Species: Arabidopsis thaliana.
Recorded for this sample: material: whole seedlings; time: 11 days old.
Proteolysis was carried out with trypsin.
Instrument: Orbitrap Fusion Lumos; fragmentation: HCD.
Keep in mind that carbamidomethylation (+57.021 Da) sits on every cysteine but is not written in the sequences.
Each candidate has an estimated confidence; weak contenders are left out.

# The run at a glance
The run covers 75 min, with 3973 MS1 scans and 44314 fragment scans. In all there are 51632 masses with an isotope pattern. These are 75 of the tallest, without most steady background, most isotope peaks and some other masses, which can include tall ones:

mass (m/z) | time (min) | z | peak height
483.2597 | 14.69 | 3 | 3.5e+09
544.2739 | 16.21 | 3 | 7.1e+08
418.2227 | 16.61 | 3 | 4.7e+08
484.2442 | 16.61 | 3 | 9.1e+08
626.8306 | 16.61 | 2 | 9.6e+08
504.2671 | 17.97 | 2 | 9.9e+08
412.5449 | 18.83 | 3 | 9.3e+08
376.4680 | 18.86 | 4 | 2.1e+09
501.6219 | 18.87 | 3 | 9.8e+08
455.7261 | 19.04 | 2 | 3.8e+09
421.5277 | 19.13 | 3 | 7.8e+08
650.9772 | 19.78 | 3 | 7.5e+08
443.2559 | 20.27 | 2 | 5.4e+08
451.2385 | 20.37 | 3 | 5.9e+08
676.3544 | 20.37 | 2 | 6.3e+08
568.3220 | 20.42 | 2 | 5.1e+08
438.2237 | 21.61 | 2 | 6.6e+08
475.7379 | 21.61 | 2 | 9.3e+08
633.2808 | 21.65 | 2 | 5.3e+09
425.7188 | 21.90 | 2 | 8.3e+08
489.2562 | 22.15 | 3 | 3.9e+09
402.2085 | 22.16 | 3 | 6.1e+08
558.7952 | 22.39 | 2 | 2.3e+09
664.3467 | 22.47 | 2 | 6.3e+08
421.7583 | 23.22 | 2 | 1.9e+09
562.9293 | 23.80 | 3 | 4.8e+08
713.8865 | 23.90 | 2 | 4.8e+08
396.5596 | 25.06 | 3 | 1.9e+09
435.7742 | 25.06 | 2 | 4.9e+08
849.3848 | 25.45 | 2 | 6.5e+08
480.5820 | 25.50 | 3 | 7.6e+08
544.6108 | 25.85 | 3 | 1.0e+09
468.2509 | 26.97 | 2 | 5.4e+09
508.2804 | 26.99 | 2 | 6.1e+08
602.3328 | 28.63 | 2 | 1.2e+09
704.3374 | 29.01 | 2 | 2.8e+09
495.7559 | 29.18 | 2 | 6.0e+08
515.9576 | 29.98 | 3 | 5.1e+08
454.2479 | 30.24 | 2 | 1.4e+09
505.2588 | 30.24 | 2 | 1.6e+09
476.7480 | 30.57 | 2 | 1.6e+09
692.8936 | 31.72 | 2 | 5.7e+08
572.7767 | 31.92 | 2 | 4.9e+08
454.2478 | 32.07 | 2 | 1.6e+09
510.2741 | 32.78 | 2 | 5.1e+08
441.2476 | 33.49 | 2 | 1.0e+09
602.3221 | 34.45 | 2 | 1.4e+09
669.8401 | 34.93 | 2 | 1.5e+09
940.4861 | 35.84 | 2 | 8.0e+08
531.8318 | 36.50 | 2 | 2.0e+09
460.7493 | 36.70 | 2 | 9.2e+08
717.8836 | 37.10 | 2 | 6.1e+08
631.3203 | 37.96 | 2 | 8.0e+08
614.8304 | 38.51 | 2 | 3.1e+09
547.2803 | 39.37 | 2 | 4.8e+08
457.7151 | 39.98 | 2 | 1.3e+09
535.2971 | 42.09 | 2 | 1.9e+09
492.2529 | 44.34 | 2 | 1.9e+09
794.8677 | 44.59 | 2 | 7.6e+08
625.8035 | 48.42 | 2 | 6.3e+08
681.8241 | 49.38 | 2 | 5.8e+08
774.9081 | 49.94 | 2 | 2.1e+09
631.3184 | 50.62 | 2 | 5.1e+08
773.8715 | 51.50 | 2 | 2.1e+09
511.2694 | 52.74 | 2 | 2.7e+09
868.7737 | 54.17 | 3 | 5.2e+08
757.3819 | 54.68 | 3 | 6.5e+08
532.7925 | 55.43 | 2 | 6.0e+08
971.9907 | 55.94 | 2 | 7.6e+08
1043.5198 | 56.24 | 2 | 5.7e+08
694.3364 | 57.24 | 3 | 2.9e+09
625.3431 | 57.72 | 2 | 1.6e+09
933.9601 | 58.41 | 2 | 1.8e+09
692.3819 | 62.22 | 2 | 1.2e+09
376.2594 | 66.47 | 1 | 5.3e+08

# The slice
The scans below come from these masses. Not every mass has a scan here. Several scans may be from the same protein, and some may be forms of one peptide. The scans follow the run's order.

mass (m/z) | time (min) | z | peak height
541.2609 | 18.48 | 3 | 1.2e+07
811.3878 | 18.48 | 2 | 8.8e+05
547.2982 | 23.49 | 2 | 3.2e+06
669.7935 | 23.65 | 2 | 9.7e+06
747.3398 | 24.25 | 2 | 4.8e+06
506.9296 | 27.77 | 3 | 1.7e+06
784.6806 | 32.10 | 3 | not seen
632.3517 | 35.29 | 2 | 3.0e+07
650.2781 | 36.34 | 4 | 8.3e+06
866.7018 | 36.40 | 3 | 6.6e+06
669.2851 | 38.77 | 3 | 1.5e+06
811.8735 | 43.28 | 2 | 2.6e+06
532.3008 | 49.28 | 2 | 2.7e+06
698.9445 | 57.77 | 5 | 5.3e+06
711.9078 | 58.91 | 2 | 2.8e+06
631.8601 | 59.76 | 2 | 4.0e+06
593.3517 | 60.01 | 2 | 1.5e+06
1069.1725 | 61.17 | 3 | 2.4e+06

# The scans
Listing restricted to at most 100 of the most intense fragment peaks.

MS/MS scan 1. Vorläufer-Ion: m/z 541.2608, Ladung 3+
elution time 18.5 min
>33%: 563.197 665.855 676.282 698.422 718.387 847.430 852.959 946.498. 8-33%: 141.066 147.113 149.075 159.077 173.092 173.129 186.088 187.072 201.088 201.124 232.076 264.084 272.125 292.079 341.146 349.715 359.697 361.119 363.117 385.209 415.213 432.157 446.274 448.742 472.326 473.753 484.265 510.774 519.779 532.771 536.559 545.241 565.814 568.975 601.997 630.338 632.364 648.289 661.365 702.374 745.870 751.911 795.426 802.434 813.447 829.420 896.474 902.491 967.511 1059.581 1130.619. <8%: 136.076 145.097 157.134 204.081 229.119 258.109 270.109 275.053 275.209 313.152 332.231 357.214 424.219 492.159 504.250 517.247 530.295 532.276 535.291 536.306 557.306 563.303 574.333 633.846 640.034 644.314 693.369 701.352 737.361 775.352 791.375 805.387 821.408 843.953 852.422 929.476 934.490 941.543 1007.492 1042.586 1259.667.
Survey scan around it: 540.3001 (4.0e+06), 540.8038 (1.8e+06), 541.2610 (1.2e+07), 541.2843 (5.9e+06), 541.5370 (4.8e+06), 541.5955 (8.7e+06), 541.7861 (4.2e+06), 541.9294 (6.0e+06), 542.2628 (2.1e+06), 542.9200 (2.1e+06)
Peak annotations:
147.11,y1
173.09,internal-AE-CO
201.09,internal-AE
201.12,internal-VE-CO
204.08,internal-CA-CO
229.12,internal-VE
232.08,internal-CA
264.08,a2
272.13,internal-AEA
275.21,y2
292.08,b2
332.23,y3
359.70,y7²⁺
361.12,internal-CAE
363.12,b3
385.21,internal-AEAI
415.21,y8-H2O²⁺
424.22,y8²⁺
432.16,internal-CAEA
446.27,y4
473.75,y9²⁺
492.16,b4
530.30,y10²⁺
557.31,y5-NH3
563.20,b5
565.81,y11²⁺
574.33,y5
630.34,y12²⁺
648.29,a6
661.37,y6
665.86,y13²⁺
676.28,b6
718.39,y7
737.36,y14-NH3²⁺
745.87,y14²⁺
775.35,b7
829.42,y8-H2O
847.43,y8
929.48,y9-NH3
946.50,y9
1059.58,y10
1130.62,y11
1259.67,y12
Best match: MCAEAIVEGSQNGKK
Match probability: 0.99
Protein: Geranylgeranyl diphosphate reductase, chloroplastic (CHLP, Q9CA67)
Another precursor seems to contribute: ADATVTTVHSHTKDPEAIIR (4+, m/z 541.28): b2 187.07, b3 258.11, y4 472.33, y6 698.42, y7 813.45, y8 941.54

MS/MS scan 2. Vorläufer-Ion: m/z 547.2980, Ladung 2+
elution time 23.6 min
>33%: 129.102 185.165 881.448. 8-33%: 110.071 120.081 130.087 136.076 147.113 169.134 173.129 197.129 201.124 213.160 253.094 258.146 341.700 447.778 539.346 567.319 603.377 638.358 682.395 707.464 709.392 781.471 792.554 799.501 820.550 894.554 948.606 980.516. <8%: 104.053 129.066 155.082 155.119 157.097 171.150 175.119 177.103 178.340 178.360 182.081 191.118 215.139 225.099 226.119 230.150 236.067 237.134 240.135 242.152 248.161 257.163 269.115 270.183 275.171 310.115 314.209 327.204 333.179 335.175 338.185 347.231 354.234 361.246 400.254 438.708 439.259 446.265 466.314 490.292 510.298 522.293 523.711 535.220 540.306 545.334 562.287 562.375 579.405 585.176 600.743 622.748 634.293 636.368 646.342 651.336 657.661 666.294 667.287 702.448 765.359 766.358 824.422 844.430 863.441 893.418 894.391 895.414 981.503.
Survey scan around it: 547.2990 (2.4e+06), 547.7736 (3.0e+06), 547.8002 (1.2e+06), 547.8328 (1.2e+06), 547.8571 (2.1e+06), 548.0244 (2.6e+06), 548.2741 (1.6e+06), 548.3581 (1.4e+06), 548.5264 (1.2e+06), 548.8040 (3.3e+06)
Peak annotations:
129.10,y1-H2O
130.09,y1-NH3
136.08,immonium Y
147.11,y1
185.17,a2
213.16,b2
230.15,y2-H2O
248.16,y2
270.18,b3
347.23,y3
510.30,y4
567.32,y5
638.36,y6
709.39,y7
824.42,y8
863.44,y9-H2O
881.45,y9
980.52,y10
Best match: LVGDAAGYVTK
Match probability: 0.99
Protein: Geranylgeranyl diphosphate reductase, chloroplastic (CHLP, Q9CA67)

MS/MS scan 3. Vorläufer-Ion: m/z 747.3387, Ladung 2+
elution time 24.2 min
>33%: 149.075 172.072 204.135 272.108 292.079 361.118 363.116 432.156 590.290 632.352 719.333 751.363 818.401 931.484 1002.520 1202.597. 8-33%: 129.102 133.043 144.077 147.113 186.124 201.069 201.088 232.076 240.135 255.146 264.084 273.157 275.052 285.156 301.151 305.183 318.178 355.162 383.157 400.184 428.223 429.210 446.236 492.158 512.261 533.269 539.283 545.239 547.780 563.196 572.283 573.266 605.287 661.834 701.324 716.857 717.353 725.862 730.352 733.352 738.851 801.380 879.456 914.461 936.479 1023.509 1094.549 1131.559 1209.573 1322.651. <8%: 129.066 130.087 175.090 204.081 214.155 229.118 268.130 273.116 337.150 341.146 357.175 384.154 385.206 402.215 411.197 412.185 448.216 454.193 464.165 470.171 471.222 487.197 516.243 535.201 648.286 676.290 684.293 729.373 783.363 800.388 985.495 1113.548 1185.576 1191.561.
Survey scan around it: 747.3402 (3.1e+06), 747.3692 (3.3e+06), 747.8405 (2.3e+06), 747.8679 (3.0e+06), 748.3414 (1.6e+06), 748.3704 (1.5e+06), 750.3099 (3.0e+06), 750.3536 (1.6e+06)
Relative to scan 1, this peptide measures about 128.10 Da lighter. The peaks in common include scan 1's b2, b3, b4, b5 and y1. Moved by the same mass: that scan's y3 to 204.14 (y2 here), y4 to 318.18 (y3 here), y5 to 446.24 (y4 here), y6 to 533.27 (y5 here), y7 to 590.29 (y6 here).
Peak annotations:
129.10,y1-H2O
130.09,y1-NH3
133.04,immonium C(cam)
144.08,internal-NG-CO
147.11,y1
172.07,internal-NG
186.12,y2-H2O
201.09,internal-AE
204.08,internal-CA-CO
204.14,y2
229.12,internal-VE
232.08,internal-CA
264.08,a2
292.08,b2
301.15,y3-NH3
318.18,y3
361.12,internal-CAE
363.12,b3
385.21,internal-AEAI
428.22,y4-H2O
429.21,y4-NH3
432.16,internal-CAEA
446.24,y4
464.17,a4
492.16,b4
516.24,y5-NH3
533.27,y5
535.20,a5
563.20,b5
572.28,y6-H2O
573.27,y6-NH3
590.29,y6
701.32,y7-H2O
719.33,y7
800.39,y8-H2O
801.38,y8-NH3
818.40,y8
914.46,y9-NH3
931.48,y9
985.50,y10-NH3
1002.52,y10
1113.55,y11-H2O
1131.56,y11
1185.58,y12-NH3
1202.60,y12
Best match: MCAEAIVEGSQNGK
Match probability: 0.99
Protein: Geranylgeranyl diphosphate reductase, chloroplastic (CHLP, Q9CA67)

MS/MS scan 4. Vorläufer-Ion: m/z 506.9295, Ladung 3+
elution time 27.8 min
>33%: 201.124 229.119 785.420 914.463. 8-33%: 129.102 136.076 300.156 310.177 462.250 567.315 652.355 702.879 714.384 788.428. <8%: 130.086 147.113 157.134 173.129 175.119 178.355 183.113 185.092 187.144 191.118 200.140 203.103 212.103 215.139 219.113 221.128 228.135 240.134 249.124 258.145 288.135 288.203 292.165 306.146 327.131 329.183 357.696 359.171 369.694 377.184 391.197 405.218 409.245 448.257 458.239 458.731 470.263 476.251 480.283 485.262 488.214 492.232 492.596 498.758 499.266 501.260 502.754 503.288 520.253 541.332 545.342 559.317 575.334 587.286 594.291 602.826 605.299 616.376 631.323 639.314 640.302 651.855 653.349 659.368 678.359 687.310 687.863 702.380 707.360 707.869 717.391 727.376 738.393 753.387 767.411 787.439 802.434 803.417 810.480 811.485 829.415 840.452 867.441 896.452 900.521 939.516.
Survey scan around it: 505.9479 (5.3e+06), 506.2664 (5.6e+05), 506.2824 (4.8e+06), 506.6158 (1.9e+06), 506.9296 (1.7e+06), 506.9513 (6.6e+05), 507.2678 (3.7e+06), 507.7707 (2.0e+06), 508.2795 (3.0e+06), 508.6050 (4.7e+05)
Peak annotations:
136.08,immonium Y
175.12,y1
240.13,b2-H2O
258.15,b2
391.20,b6²⁺
462.25,y4
501.26,prec-NH3³⁺
502.75,y8²⁺
575.33,y5
631.32,y10²⁺
687.86,y11²⁺
738.39,y6
867.44,y7
Best match: (+43.01)-TLKEHEYIGMVR
Match probability: 0.35
Protein: Geranylgeranyl diphosphate reductase, chloroplastic (CHLP, Q9CA67), if the peptide is right

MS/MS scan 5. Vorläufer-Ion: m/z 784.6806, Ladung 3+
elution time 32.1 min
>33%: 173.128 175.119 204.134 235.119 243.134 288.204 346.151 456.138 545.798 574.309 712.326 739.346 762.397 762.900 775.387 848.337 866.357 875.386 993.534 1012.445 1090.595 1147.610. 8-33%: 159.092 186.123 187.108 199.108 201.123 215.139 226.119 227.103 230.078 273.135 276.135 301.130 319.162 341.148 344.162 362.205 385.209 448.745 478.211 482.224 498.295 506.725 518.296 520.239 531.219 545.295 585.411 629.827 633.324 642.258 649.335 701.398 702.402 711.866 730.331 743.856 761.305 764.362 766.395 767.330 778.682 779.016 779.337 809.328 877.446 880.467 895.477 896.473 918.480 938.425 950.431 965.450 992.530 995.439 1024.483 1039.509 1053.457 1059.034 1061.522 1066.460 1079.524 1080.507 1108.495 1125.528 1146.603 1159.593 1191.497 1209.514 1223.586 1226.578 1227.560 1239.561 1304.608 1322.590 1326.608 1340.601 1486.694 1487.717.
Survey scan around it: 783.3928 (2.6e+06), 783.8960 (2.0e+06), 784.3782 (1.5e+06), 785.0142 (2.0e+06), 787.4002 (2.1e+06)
Peak annotations:
159.09,immonium W
186.12,y2-H2O
187.11,y2-NH3
204.13,y2
235.12,b2
319.16,y3
341.15,internal-PEN
346.15,b3-H2O
478.21,b4
482.22,y4
506.73,y8²⁺
642.26,internal-PENWD
712.33,y6
730.33,b12-H2O²⁺
739.35,b12²⁺
743.86,y12²⁺
761.31,b6-H2O
775.39,internal-PYTLHY
778.68,prec-H2O³⁺
779.02,prec-NH3³⁺
848.34,b7-H2O
866.36,b7
875.39,y7
1012.45,y8
1066.46,b17-NH3²⁺
1108.50,y9-NH3
1125.53,y9
1209.51,b10-H2O
1226.58,y10
1322.59,b11-H2O
1340.60,b11
1486.69,y12
Best match: HPENWDSPYTLHYTEYDGK
Match probability: 0.99
Protein: Geranylgeranyl diphosphate reductase, chloroplastic (CHLP, Q9CA67)

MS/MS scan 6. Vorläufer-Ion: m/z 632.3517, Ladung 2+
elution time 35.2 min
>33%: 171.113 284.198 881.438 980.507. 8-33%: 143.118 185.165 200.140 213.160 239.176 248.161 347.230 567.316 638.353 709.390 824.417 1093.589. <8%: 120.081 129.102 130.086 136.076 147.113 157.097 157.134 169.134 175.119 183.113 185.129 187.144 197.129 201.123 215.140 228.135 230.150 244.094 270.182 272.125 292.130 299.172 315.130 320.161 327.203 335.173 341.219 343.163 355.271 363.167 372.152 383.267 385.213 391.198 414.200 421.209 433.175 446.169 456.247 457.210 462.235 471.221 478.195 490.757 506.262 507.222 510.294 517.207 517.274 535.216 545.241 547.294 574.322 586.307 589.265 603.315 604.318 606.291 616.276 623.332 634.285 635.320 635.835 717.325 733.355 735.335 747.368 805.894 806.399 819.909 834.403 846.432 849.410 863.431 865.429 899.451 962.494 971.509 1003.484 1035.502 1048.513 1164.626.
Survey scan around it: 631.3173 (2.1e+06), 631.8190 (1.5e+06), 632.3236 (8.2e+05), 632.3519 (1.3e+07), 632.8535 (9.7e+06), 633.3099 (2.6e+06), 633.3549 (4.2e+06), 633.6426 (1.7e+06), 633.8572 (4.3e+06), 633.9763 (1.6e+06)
Against scan 2, the neutral mass is about 170.11 Da heavier. The peaks in common include that scan's y3, y4, y5, y6, y7, y8, y9 and y10. Shifted by that mass: that scan's b2 to 383.27 (b4 here).
Peak annotations:
129.10,y1-H2O
130.09,y1-NH3
136.08,immonium Y
143.12,a2
147.11,y1
157.10,internal-VG
157.13,internal-AL-CO
171.11,b2
183.11,internal-VT-H2O
185.13,internal-AL
185.17,internal-LV-CO
201.12,internal-VT
213.16,internal-LV
230.15,y2-H2O
244.09,internal-GDA
248.16,y2
270.18,internal-LVG
272.13,internal-VGD
284.20,b3
292.13,internal-AGY
315.13,internal-GDAA
320.16,internal-GYV
341.22,internal-ALVG
343.16,internal-VGDA
347.23,y3
355.27,a4
363.17,internal-AAGY
383.27,b4
391.20,internal-AGYV
421.21,internal-GYVT
490.76,y10²⁺
510.29,y4
547.29,y11²⁺
567.32,y5
638.35,y6
709.39,y7
806.40,y8-H2O
824.42,y8
863.43,y9-H2O
881.44,y9
962.49,y10-H2O
980.51,y10
1093.59,y11
1164.63,y12
Best match: VALVGDAAGYVTK
Match probability: 0.99
Protein: Geranylgeranyl diphosphate reductase, chloroplastic (CHLP, Q9CA67)

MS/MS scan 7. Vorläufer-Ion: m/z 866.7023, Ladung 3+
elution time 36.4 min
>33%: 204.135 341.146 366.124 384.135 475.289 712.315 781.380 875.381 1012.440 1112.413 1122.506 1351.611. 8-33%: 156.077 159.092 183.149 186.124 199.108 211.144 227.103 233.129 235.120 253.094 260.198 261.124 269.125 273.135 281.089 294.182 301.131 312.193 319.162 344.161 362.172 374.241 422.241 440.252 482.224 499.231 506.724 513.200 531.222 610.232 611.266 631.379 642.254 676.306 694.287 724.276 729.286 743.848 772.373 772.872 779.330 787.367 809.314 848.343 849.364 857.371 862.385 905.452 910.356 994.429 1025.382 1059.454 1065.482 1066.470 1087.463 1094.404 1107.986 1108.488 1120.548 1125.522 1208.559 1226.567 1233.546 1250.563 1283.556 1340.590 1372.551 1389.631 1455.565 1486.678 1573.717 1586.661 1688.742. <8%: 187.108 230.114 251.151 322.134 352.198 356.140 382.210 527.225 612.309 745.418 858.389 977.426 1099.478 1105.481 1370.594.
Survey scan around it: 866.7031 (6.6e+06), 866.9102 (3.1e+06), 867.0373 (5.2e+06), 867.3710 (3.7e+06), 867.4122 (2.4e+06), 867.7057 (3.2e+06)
Compared with scan 5, the neutral mass is about 246.07 Da heavier. The peaks in common include that scan's y6, y7, y8, y8²⁺, y9, y10, y12 and y12²⁺. Shifted by that mass: that scan's b4 to 724.28 (b6 here), b7 to 1112.41 (b9 here), b11 to 1586.66 (b13 here).
Peak annotations:
159.09,immonium W
186.12,y2-H2O
187.11,y2-NH3
199.11,internal-PE-CO
204.14,y2
227.10,internal-PE
233.13,internal-PY-CO
235.12,internal-HP
251.15,internal-LH
253.09,internal-DH
261.12,internal-PY
273.14,internal-NW-CO
301.13,internal-NW
319.16,y3
341.15,internal-PEN
344.16,internal-PYT-H2O
352.20,internal-TLH
356.14,a3
362.17,internal-PYT
366.12,b3-H2O
384.14,b3
482.22,y4
506.72,y8²⁺
513.20,b8²⁺
527.23,internal-PENW
531.22,internal-HYTE
610.23,b5
611.27,y5
642.25,internal-PENWD
712.32,y6
724.28,b6
729.29,internal-PENWDS
743.85,y12²⁺
787.37,y13²⁺
857.37,y7-H2O
875.38,y7
910.36,b7
994.43,b16²⁺
1012.44,y8
1025.38,b8
1059.45,y17²⁺
1094.40,b9-H2O
1099.48,y18-NH3²⁺
1107.99,y18²⁺
1108.49,y9-NH3
1112.41,b9
1125.52,y9
1208.56,y10-H2O
1226.57,y10
1372.55,b11
1389.63,y11
1455.57,b12-H2O
1486.68,y12
1573.72,y13
1586.66,b13
1688.74,y14
Best match: MDHPENWDSPYTLHYTEYDGK
Match probability: 0.99
Protein: Geranylgeranyl diphosphate reductase, chloroplastic (CHLP, Q9CA67)

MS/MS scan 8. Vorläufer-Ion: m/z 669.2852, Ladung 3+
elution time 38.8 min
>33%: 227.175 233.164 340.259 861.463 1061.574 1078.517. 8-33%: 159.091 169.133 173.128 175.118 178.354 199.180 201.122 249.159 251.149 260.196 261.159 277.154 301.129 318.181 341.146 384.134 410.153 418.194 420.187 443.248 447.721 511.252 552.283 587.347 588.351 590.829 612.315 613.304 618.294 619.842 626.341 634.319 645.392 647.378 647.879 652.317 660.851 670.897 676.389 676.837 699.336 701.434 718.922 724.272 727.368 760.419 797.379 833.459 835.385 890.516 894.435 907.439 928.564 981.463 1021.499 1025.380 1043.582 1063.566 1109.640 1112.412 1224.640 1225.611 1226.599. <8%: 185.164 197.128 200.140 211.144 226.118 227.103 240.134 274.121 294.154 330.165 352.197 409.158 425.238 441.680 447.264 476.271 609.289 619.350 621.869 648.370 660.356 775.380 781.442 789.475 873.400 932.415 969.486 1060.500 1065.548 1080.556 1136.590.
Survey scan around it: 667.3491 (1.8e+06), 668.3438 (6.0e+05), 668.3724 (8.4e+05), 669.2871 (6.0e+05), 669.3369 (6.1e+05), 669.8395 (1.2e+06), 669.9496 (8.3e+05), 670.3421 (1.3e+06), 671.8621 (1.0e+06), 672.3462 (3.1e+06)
Against scan 7, this peptide measures about 592.25 Da lighter. Shared peaks include scan 7's b3, b6, b8 and b9. Shifted by that mass, divided by the ion's charge: scan 7's y8 to 420.19 (y3 here), y10 to 634.32 (y5 here), y11 to 797.38 (y6 here), y12 to 894.44 (y7 here), y12²⁺ to 447.72 (y7²⁺ here).
Peak annotations:
159.09,immonium W
384.13,b3
420.19,y3
447.72,y7²⁺
634.32,y5
724.27,b6
797.38,y6
894.44,y7
981.46,y8
1025.38,b8
1112.41,b9
Best match: MDHPENWDSPYTLHYT
Match probability: 0.90
Protein: Geranylgeranyl diphosphate reductase, chloroplastic (CHLP, Q9CA67)

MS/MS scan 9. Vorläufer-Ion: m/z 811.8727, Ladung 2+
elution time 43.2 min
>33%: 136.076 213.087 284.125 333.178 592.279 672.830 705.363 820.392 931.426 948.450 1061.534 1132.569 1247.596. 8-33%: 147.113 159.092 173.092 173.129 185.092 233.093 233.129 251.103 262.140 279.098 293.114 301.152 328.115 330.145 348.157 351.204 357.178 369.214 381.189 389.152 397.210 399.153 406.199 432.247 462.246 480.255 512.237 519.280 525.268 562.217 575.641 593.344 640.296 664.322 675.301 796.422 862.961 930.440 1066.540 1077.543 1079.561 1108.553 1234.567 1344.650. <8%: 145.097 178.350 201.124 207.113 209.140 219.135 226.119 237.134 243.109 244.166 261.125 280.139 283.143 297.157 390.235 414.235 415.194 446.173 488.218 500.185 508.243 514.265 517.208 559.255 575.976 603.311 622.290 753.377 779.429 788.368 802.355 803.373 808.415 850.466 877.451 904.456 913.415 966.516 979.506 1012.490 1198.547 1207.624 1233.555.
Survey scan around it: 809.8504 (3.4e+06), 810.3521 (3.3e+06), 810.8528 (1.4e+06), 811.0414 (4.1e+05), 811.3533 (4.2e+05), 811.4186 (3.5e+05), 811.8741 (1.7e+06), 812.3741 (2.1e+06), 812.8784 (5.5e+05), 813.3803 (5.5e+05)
Peak annotations:
136.08,immonium Y
147.11,y1
185.09,internal-DP-CO
213.09,internal-DP
251.10,a2
262.14,y2
279.10,b2
284.13,internal-PDA
328.12,internal-DPD
333.18,y3
348.16,a3
357.18,internal-LQD
389.15,internal-DLC
397.21,internal-PDAL
399.15,internal-DPDA
414.24,y4-H2O
432.25,y4
446.17,internal-CVAD
488.22,internal-DLCV
517.21,internal-QDLC
525.27,internal-PDALQ
562.22,b5
592.28,y5
640.30,internal-PDALQD
664.32,y12-NH3²⁺
672.83,y12²⁺
675.30,b6
705.36,y6
820.39,y7
930.44,y8-H2O
931.43,y8-NH3
948.45,y8
1061.53,y9
1132.57,y10
1247.60,y11
1344.65,y12
Best match: YDPDALQDLCVADK
Match probability: 0.99
Protein: Germin-like protein subfamily 2 member 2 (At1g02335, Q9FZ27)

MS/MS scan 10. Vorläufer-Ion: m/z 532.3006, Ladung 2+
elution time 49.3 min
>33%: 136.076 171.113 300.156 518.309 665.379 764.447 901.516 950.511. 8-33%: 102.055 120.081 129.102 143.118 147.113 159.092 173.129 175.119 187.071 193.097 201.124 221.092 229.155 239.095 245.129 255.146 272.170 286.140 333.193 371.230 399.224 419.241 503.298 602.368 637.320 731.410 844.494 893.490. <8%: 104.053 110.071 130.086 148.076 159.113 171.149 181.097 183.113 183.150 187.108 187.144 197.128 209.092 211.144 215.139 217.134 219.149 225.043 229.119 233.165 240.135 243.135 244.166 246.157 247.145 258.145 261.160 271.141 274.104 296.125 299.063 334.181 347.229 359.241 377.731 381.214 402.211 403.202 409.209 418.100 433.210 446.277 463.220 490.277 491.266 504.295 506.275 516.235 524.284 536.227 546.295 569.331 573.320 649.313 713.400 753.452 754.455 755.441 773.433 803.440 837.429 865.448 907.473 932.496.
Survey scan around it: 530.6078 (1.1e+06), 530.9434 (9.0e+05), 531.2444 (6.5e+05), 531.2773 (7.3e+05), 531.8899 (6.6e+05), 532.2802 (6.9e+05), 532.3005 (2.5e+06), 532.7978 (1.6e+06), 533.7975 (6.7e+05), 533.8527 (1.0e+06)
Peak annotations:
102.06,immonium E
120.08,immonium F
143.12,a2
171.11,b2
175.12,y1
187.07,internal-GE
201.12,internal-EV-CO
217.13,internal-FP-CO
219.15,internal-VF-CO
229.12,internal-EV
245.13,internal-FP
247.15,internal-VF
255.15,y2-NH3
272.17,y2
286.14,internal-GEV
300.16,b3
333.19,y5²⁺
371.23,a4
381.21,b4-H2O
399.22,b4
402.21,y3-NH3
419.24,y3
433.21,internal-GEVF
491.27,internal-FVFP
518.31,y4
546.30,b5
665.38,y5
764.45,y6
893.49,y7
932.50,y8-H2O
950.51,y8
Best match: IGEVFVFPR
Match probability: 0.99
Protein: Germin-like protein subfamily 2 member 2 (At1g02335, Q9FZ27)
Another precursor seems to contribute: YGLEVGLWK (2+, m/z 532.79): y1 147.11, b2 221.09, y3 446.28, b4 463.22, y4 503.30, y5 602.37, y6 731.41, y7 844.49, y8 901.52

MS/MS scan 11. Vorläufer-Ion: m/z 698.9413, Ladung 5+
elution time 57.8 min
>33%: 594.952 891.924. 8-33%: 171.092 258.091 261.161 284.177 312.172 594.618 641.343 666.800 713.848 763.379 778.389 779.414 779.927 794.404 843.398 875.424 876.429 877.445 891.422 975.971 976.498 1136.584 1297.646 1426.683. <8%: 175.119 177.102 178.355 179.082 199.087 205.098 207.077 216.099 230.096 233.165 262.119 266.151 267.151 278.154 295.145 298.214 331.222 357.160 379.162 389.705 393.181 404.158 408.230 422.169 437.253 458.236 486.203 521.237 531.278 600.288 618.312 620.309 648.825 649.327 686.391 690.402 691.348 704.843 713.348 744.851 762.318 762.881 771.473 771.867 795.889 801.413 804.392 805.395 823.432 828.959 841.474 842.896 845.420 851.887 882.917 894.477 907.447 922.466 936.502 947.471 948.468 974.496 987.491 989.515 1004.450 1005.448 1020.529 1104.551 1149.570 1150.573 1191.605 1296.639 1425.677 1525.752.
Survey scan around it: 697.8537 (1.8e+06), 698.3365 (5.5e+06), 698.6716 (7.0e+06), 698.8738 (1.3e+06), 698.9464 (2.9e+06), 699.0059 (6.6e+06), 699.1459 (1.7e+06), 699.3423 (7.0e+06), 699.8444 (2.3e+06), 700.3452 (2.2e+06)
Peak annotations:
175.12,y1
179.08,b3-H2O²⁺
331.22,y2
357.16,b3-H2O
666.80,b12²⁺
686.39,y11²⁺
771.87,b14²⁺
828.96,y14²⁺
851.89,b15²⁺
894.48,y15²⁺
974.50,y16²⁺
Best match: KMDNCKPCGGAIPLCMVGEFNLPLDIIDRR with an M+1 precursor
Match probability: 0.85
Protein: Geranylgeranyl diphosphate reductase, chloroplastic (CHLP, Q9CA67)

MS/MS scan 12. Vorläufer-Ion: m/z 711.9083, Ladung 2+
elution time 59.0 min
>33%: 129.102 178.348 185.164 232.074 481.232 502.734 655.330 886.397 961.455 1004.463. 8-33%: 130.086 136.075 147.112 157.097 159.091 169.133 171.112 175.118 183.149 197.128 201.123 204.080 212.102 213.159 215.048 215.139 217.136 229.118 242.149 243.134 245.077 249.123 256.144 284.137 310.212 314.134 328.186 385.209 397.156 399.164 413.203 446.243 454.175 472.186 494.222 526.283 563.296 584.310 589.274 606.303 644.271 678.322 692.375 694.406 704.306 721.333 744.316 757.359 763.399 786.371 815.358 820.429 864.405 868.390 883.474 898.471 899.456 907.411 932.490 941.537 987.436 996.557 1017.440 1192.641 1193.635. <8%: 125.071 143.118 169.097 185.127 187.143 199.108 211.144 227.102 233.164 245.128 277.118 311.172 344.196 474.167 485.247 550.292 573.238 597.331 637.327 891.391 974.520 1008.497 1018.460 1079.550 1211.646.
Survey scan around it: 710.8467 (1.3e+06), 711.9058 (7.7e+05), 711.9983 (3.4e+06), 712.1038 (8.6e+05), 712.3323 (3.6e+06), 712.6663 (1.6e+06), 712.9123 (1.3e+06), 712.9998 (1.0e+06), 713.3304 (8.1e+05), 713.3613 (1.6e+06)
Peak annotations:
136.08,immonium Y
175.12,y1
185.16,a2
213.16,b2
328.19,b3
485.25,y3
584.31,y4
883.47,y6
996.56,y7
1192.64,y9-H2O
1193.64,y9-NH3
Best match: VLDVLQK(+43.01)VFYR
Match probability: 0.40
Protein: Geranylgeranyl diphosphate reductase, chloroplastic (CHLP, Q9CA67), if the peptide is right

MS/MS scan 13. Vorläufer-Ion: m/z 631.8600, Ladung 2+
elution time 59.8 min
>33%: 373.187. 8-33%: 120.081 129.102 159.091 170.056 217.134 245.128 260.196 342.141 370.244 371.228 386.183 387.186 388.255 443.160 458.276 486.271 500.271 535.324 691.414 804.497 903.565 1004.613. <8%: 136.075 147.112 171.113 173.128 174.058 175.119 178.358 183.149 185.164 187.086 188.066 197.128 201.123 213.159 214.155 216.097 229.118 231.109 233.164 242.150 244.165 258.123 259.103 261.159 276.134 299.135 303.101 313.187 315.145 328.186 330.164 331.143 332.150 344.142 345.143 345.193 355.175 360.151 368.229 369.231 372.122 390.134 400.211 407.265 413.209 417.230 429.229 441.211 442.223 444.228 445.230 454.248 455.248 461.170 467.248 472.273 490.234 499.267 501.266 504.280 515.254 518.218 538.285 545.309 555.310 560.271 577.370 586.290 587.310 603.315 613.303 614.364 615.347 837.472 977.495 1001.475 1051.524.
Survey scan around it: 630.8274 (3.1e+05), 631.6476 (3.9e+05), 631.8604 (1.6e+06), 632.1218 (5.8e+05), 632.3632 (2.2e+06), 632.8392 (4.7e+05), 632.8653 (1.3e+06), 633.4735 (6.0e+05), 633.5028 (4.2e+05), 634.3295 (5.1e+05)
Peak annotations:
120.08,immonium F
129.10,y1-H2O
147.11,y1
170.06,b2-H2O
188.07,b2
231.11,a3
259.10,b3
260.20,y2
342.14,b4-H2O
360.15,b4
407.27,y3
441.21,b5-H2O
577.37,y5
691.41,y6
804.50,y7
903.57,y8
1004.61,y9
Best match: (+43.01)-SGATVINGLFLK
Match probability: 0.85
Protein: Geranylgeranyl diphosphate reductase, chloroplastic (CHLP, Q9CA67)

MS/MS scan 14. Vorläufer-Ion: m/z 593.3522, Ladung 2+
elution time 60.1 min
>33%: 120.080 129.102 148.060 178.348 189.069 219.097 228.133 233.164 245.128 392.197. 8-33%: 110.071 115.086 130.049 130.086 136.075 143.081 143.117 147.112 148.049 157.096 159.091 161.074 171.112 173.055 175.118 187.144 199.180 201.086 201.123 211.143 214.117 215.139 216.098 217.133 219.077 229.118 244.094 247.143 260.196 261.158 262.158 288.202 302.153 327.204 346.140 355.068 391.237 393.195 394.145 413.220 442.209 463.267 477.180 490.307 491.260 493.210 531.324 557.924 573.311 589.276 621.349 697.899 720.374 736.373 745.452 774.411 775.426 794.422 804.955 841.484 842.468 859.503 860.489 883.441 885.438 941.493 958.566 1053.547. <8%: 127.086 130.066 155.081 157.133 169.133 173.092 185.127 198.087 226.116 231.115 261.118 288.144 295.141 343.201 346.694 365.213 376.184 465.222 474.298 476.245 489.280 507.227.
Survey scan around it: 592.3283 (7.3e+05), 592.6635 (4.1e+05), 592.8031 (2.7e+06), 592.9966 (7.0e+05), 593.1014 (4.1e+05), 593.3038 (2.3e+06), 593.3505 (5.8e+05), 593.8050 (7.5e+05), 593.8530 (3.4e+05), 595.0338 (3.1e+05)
Peak annotations:
129.10,a1
157.10,b1
175.12,y1
228.13,b2
327.20,b3
474.30,y4
531.32,y5
745.45,y7
841.48,y8-H2O
842.47,y8-NH3
859.50,y8
958.57,y9
Best match: (+43.01)-LAVNTIGSLVR
Match probability: 0.40
Protein: Geranylgeranyl diphosphate reductase, chloroplastic (CHLP, Q9CA67), if the peptide is right

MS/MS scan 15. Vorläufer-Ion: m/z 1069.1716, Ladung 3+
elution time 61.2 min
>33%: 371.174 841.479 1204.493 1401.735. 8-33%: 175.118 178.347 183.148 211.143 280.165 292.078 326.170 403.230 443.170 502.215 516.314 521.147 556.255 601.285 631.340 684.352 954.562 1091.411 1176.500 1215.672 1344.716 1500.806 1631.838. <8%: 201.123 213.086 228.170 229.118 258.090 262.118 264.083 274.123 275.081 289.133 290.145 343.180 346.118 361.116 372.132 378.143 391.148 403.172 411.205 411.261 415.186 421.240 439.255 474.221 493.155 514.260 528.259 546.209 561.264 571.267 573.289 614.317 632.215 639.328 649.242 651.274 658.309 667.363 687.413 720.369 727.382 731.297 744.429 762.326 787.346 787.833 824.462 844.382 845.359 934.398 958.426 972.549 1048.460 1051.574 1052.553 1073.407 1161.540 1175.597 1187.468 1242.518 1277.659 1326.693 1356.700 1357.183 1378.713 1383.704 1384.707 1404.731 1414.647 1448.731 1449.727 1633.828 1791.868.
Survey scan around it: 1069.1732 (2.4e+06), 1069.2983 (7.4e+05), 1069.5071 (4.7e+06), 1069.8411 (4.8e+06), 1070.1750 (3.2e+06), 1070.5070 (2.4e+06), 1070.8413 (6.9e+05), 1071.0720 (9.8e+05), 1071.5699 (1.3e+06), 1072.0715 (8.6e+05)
Peak annotations:
175.12,y1
183.15,internal-IP-CO
201.12,internal-LD-CO
211.14,internal-IP
229.12,internal-LD
258.09,internal-PC
262.12,internal-FN
264.08,internal-CM-CO
274.12,internal-LC
275.08,internal-NC
289.13,internal-CK
290.15,y2
292.08,internal-CM
326.17,internal-PLD
346.12,internal-CGGA
361.12,b3
371.17,internal-PLC
372.13,internal-PCGG
391.15,internal-CMV
403.23,y3
421.24,y7²⁺
439.26,internal-LPLD
443.17,internal-PCGGA
493.16,a4
502.22,internal-PLCM
516.31,y4
521.15,b4
546.21,b10²⁺
556.26,internal-PCGGAI
601.29,internal-PLCMV
614.32,y5-NH3
631.34,y5
632.22,b5-NH3
649.24,b5
651.27,b12²⁺
658.31,internal-PLCMVG
667.36,internal-PLDIID
744.43,y6
787.83,b14²⁺
841.48,y7
954.56,y8
1051.57,y9-NH3
1073.41,b10-H2O
1091.41,b10
1176.50,a11
1187.47,b11-NH3
1204.49,b11
1215.67,y10
1326.69,y11-H2O
1344.72,y11
1384.71,y12-NH3
1401.74,y12
1500.81,y13
1631.84,y14
1791.87,y15
Best match: MDNCKPCGGAIPLCMVGEFNLPLDIIDR
Match probability: 0.99
Protein: Geranylgeranyl diphosphate reductase, chloroplastic (CHLP, Q9CA67)

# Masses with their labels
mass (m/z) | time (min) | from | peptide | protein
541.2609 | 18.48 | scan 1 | MCAEAIVEGSQNGKK | CHLP
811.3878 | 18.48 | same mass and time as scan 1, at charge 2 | MCAEAIVEGSQNGKK | CHLP
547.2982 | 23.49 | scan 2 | LVGDAAGYVTK | CHLP
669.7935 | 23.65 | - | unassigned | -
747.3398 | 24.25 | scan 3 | MCAEAIVEGSQNGK | CHLP
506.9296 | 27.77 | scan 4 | (+43.01)-TLKEHEYIGMVR (only a guess) | CHLP, if the peptide is right
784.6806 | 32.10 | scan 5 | HPENWDSPYTLHYTEYDGK | CHLP
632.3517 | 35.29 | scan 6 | VALVGDAAGYVTK | CHLP
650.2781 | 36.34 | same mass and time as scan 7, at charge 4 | MDHPENWDSPYTLHYTEYDGK | CHLP
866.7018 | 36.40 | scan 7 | MDHPENWDSPYTLHYTEYDGK | CHLP
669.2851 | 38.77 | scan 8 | MDHPENWDSPYTLHYT | CHLP
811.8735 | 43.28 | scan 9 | YDPDALQDLCVADK | At1g02335
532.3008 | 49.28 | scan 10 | IGEVFVFPR | At1g02335
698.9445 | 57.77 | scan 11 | KMDNCKPCGGAIPLCMVGEFNLPLDIIDRR with an M+1 precursor | CHLP
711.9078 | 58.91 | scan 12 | VLDVLQK(+43.01)VFYR (only a guess) | CHLP, if the peptide is right
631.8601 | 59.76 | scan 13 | (+43.01)-SGATVINGLFLK | CHLP
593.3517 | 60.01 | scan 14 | (+43.01)-LAVNTIGSLVR (only a guess) | CHLP, if the peptide is right
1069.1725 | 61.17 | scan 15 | MDNCKPCGGAIPLCMVGEFNLPLDIIDR | CHLP

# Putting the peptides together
- Scans 1, 2, 3, 5, 6, 7, 8, 11, 13 and 15: 10 peptides of Geranylgeranyl diphosphate reductase, chloroplastic (CHLP, Q9CA67). These scans cover residues 87-116, 161-193, 328-340 and 355-369 of its 467 residues. Scans 4, 12 and 14 may belong here too.
- Scans 9 and 10: 2 peptides of Germin-like protein subfamily 2 member 2 (At1g02335, Q9FZ27). These scans cover residues 23-36 and 143-151 of its 219 residues.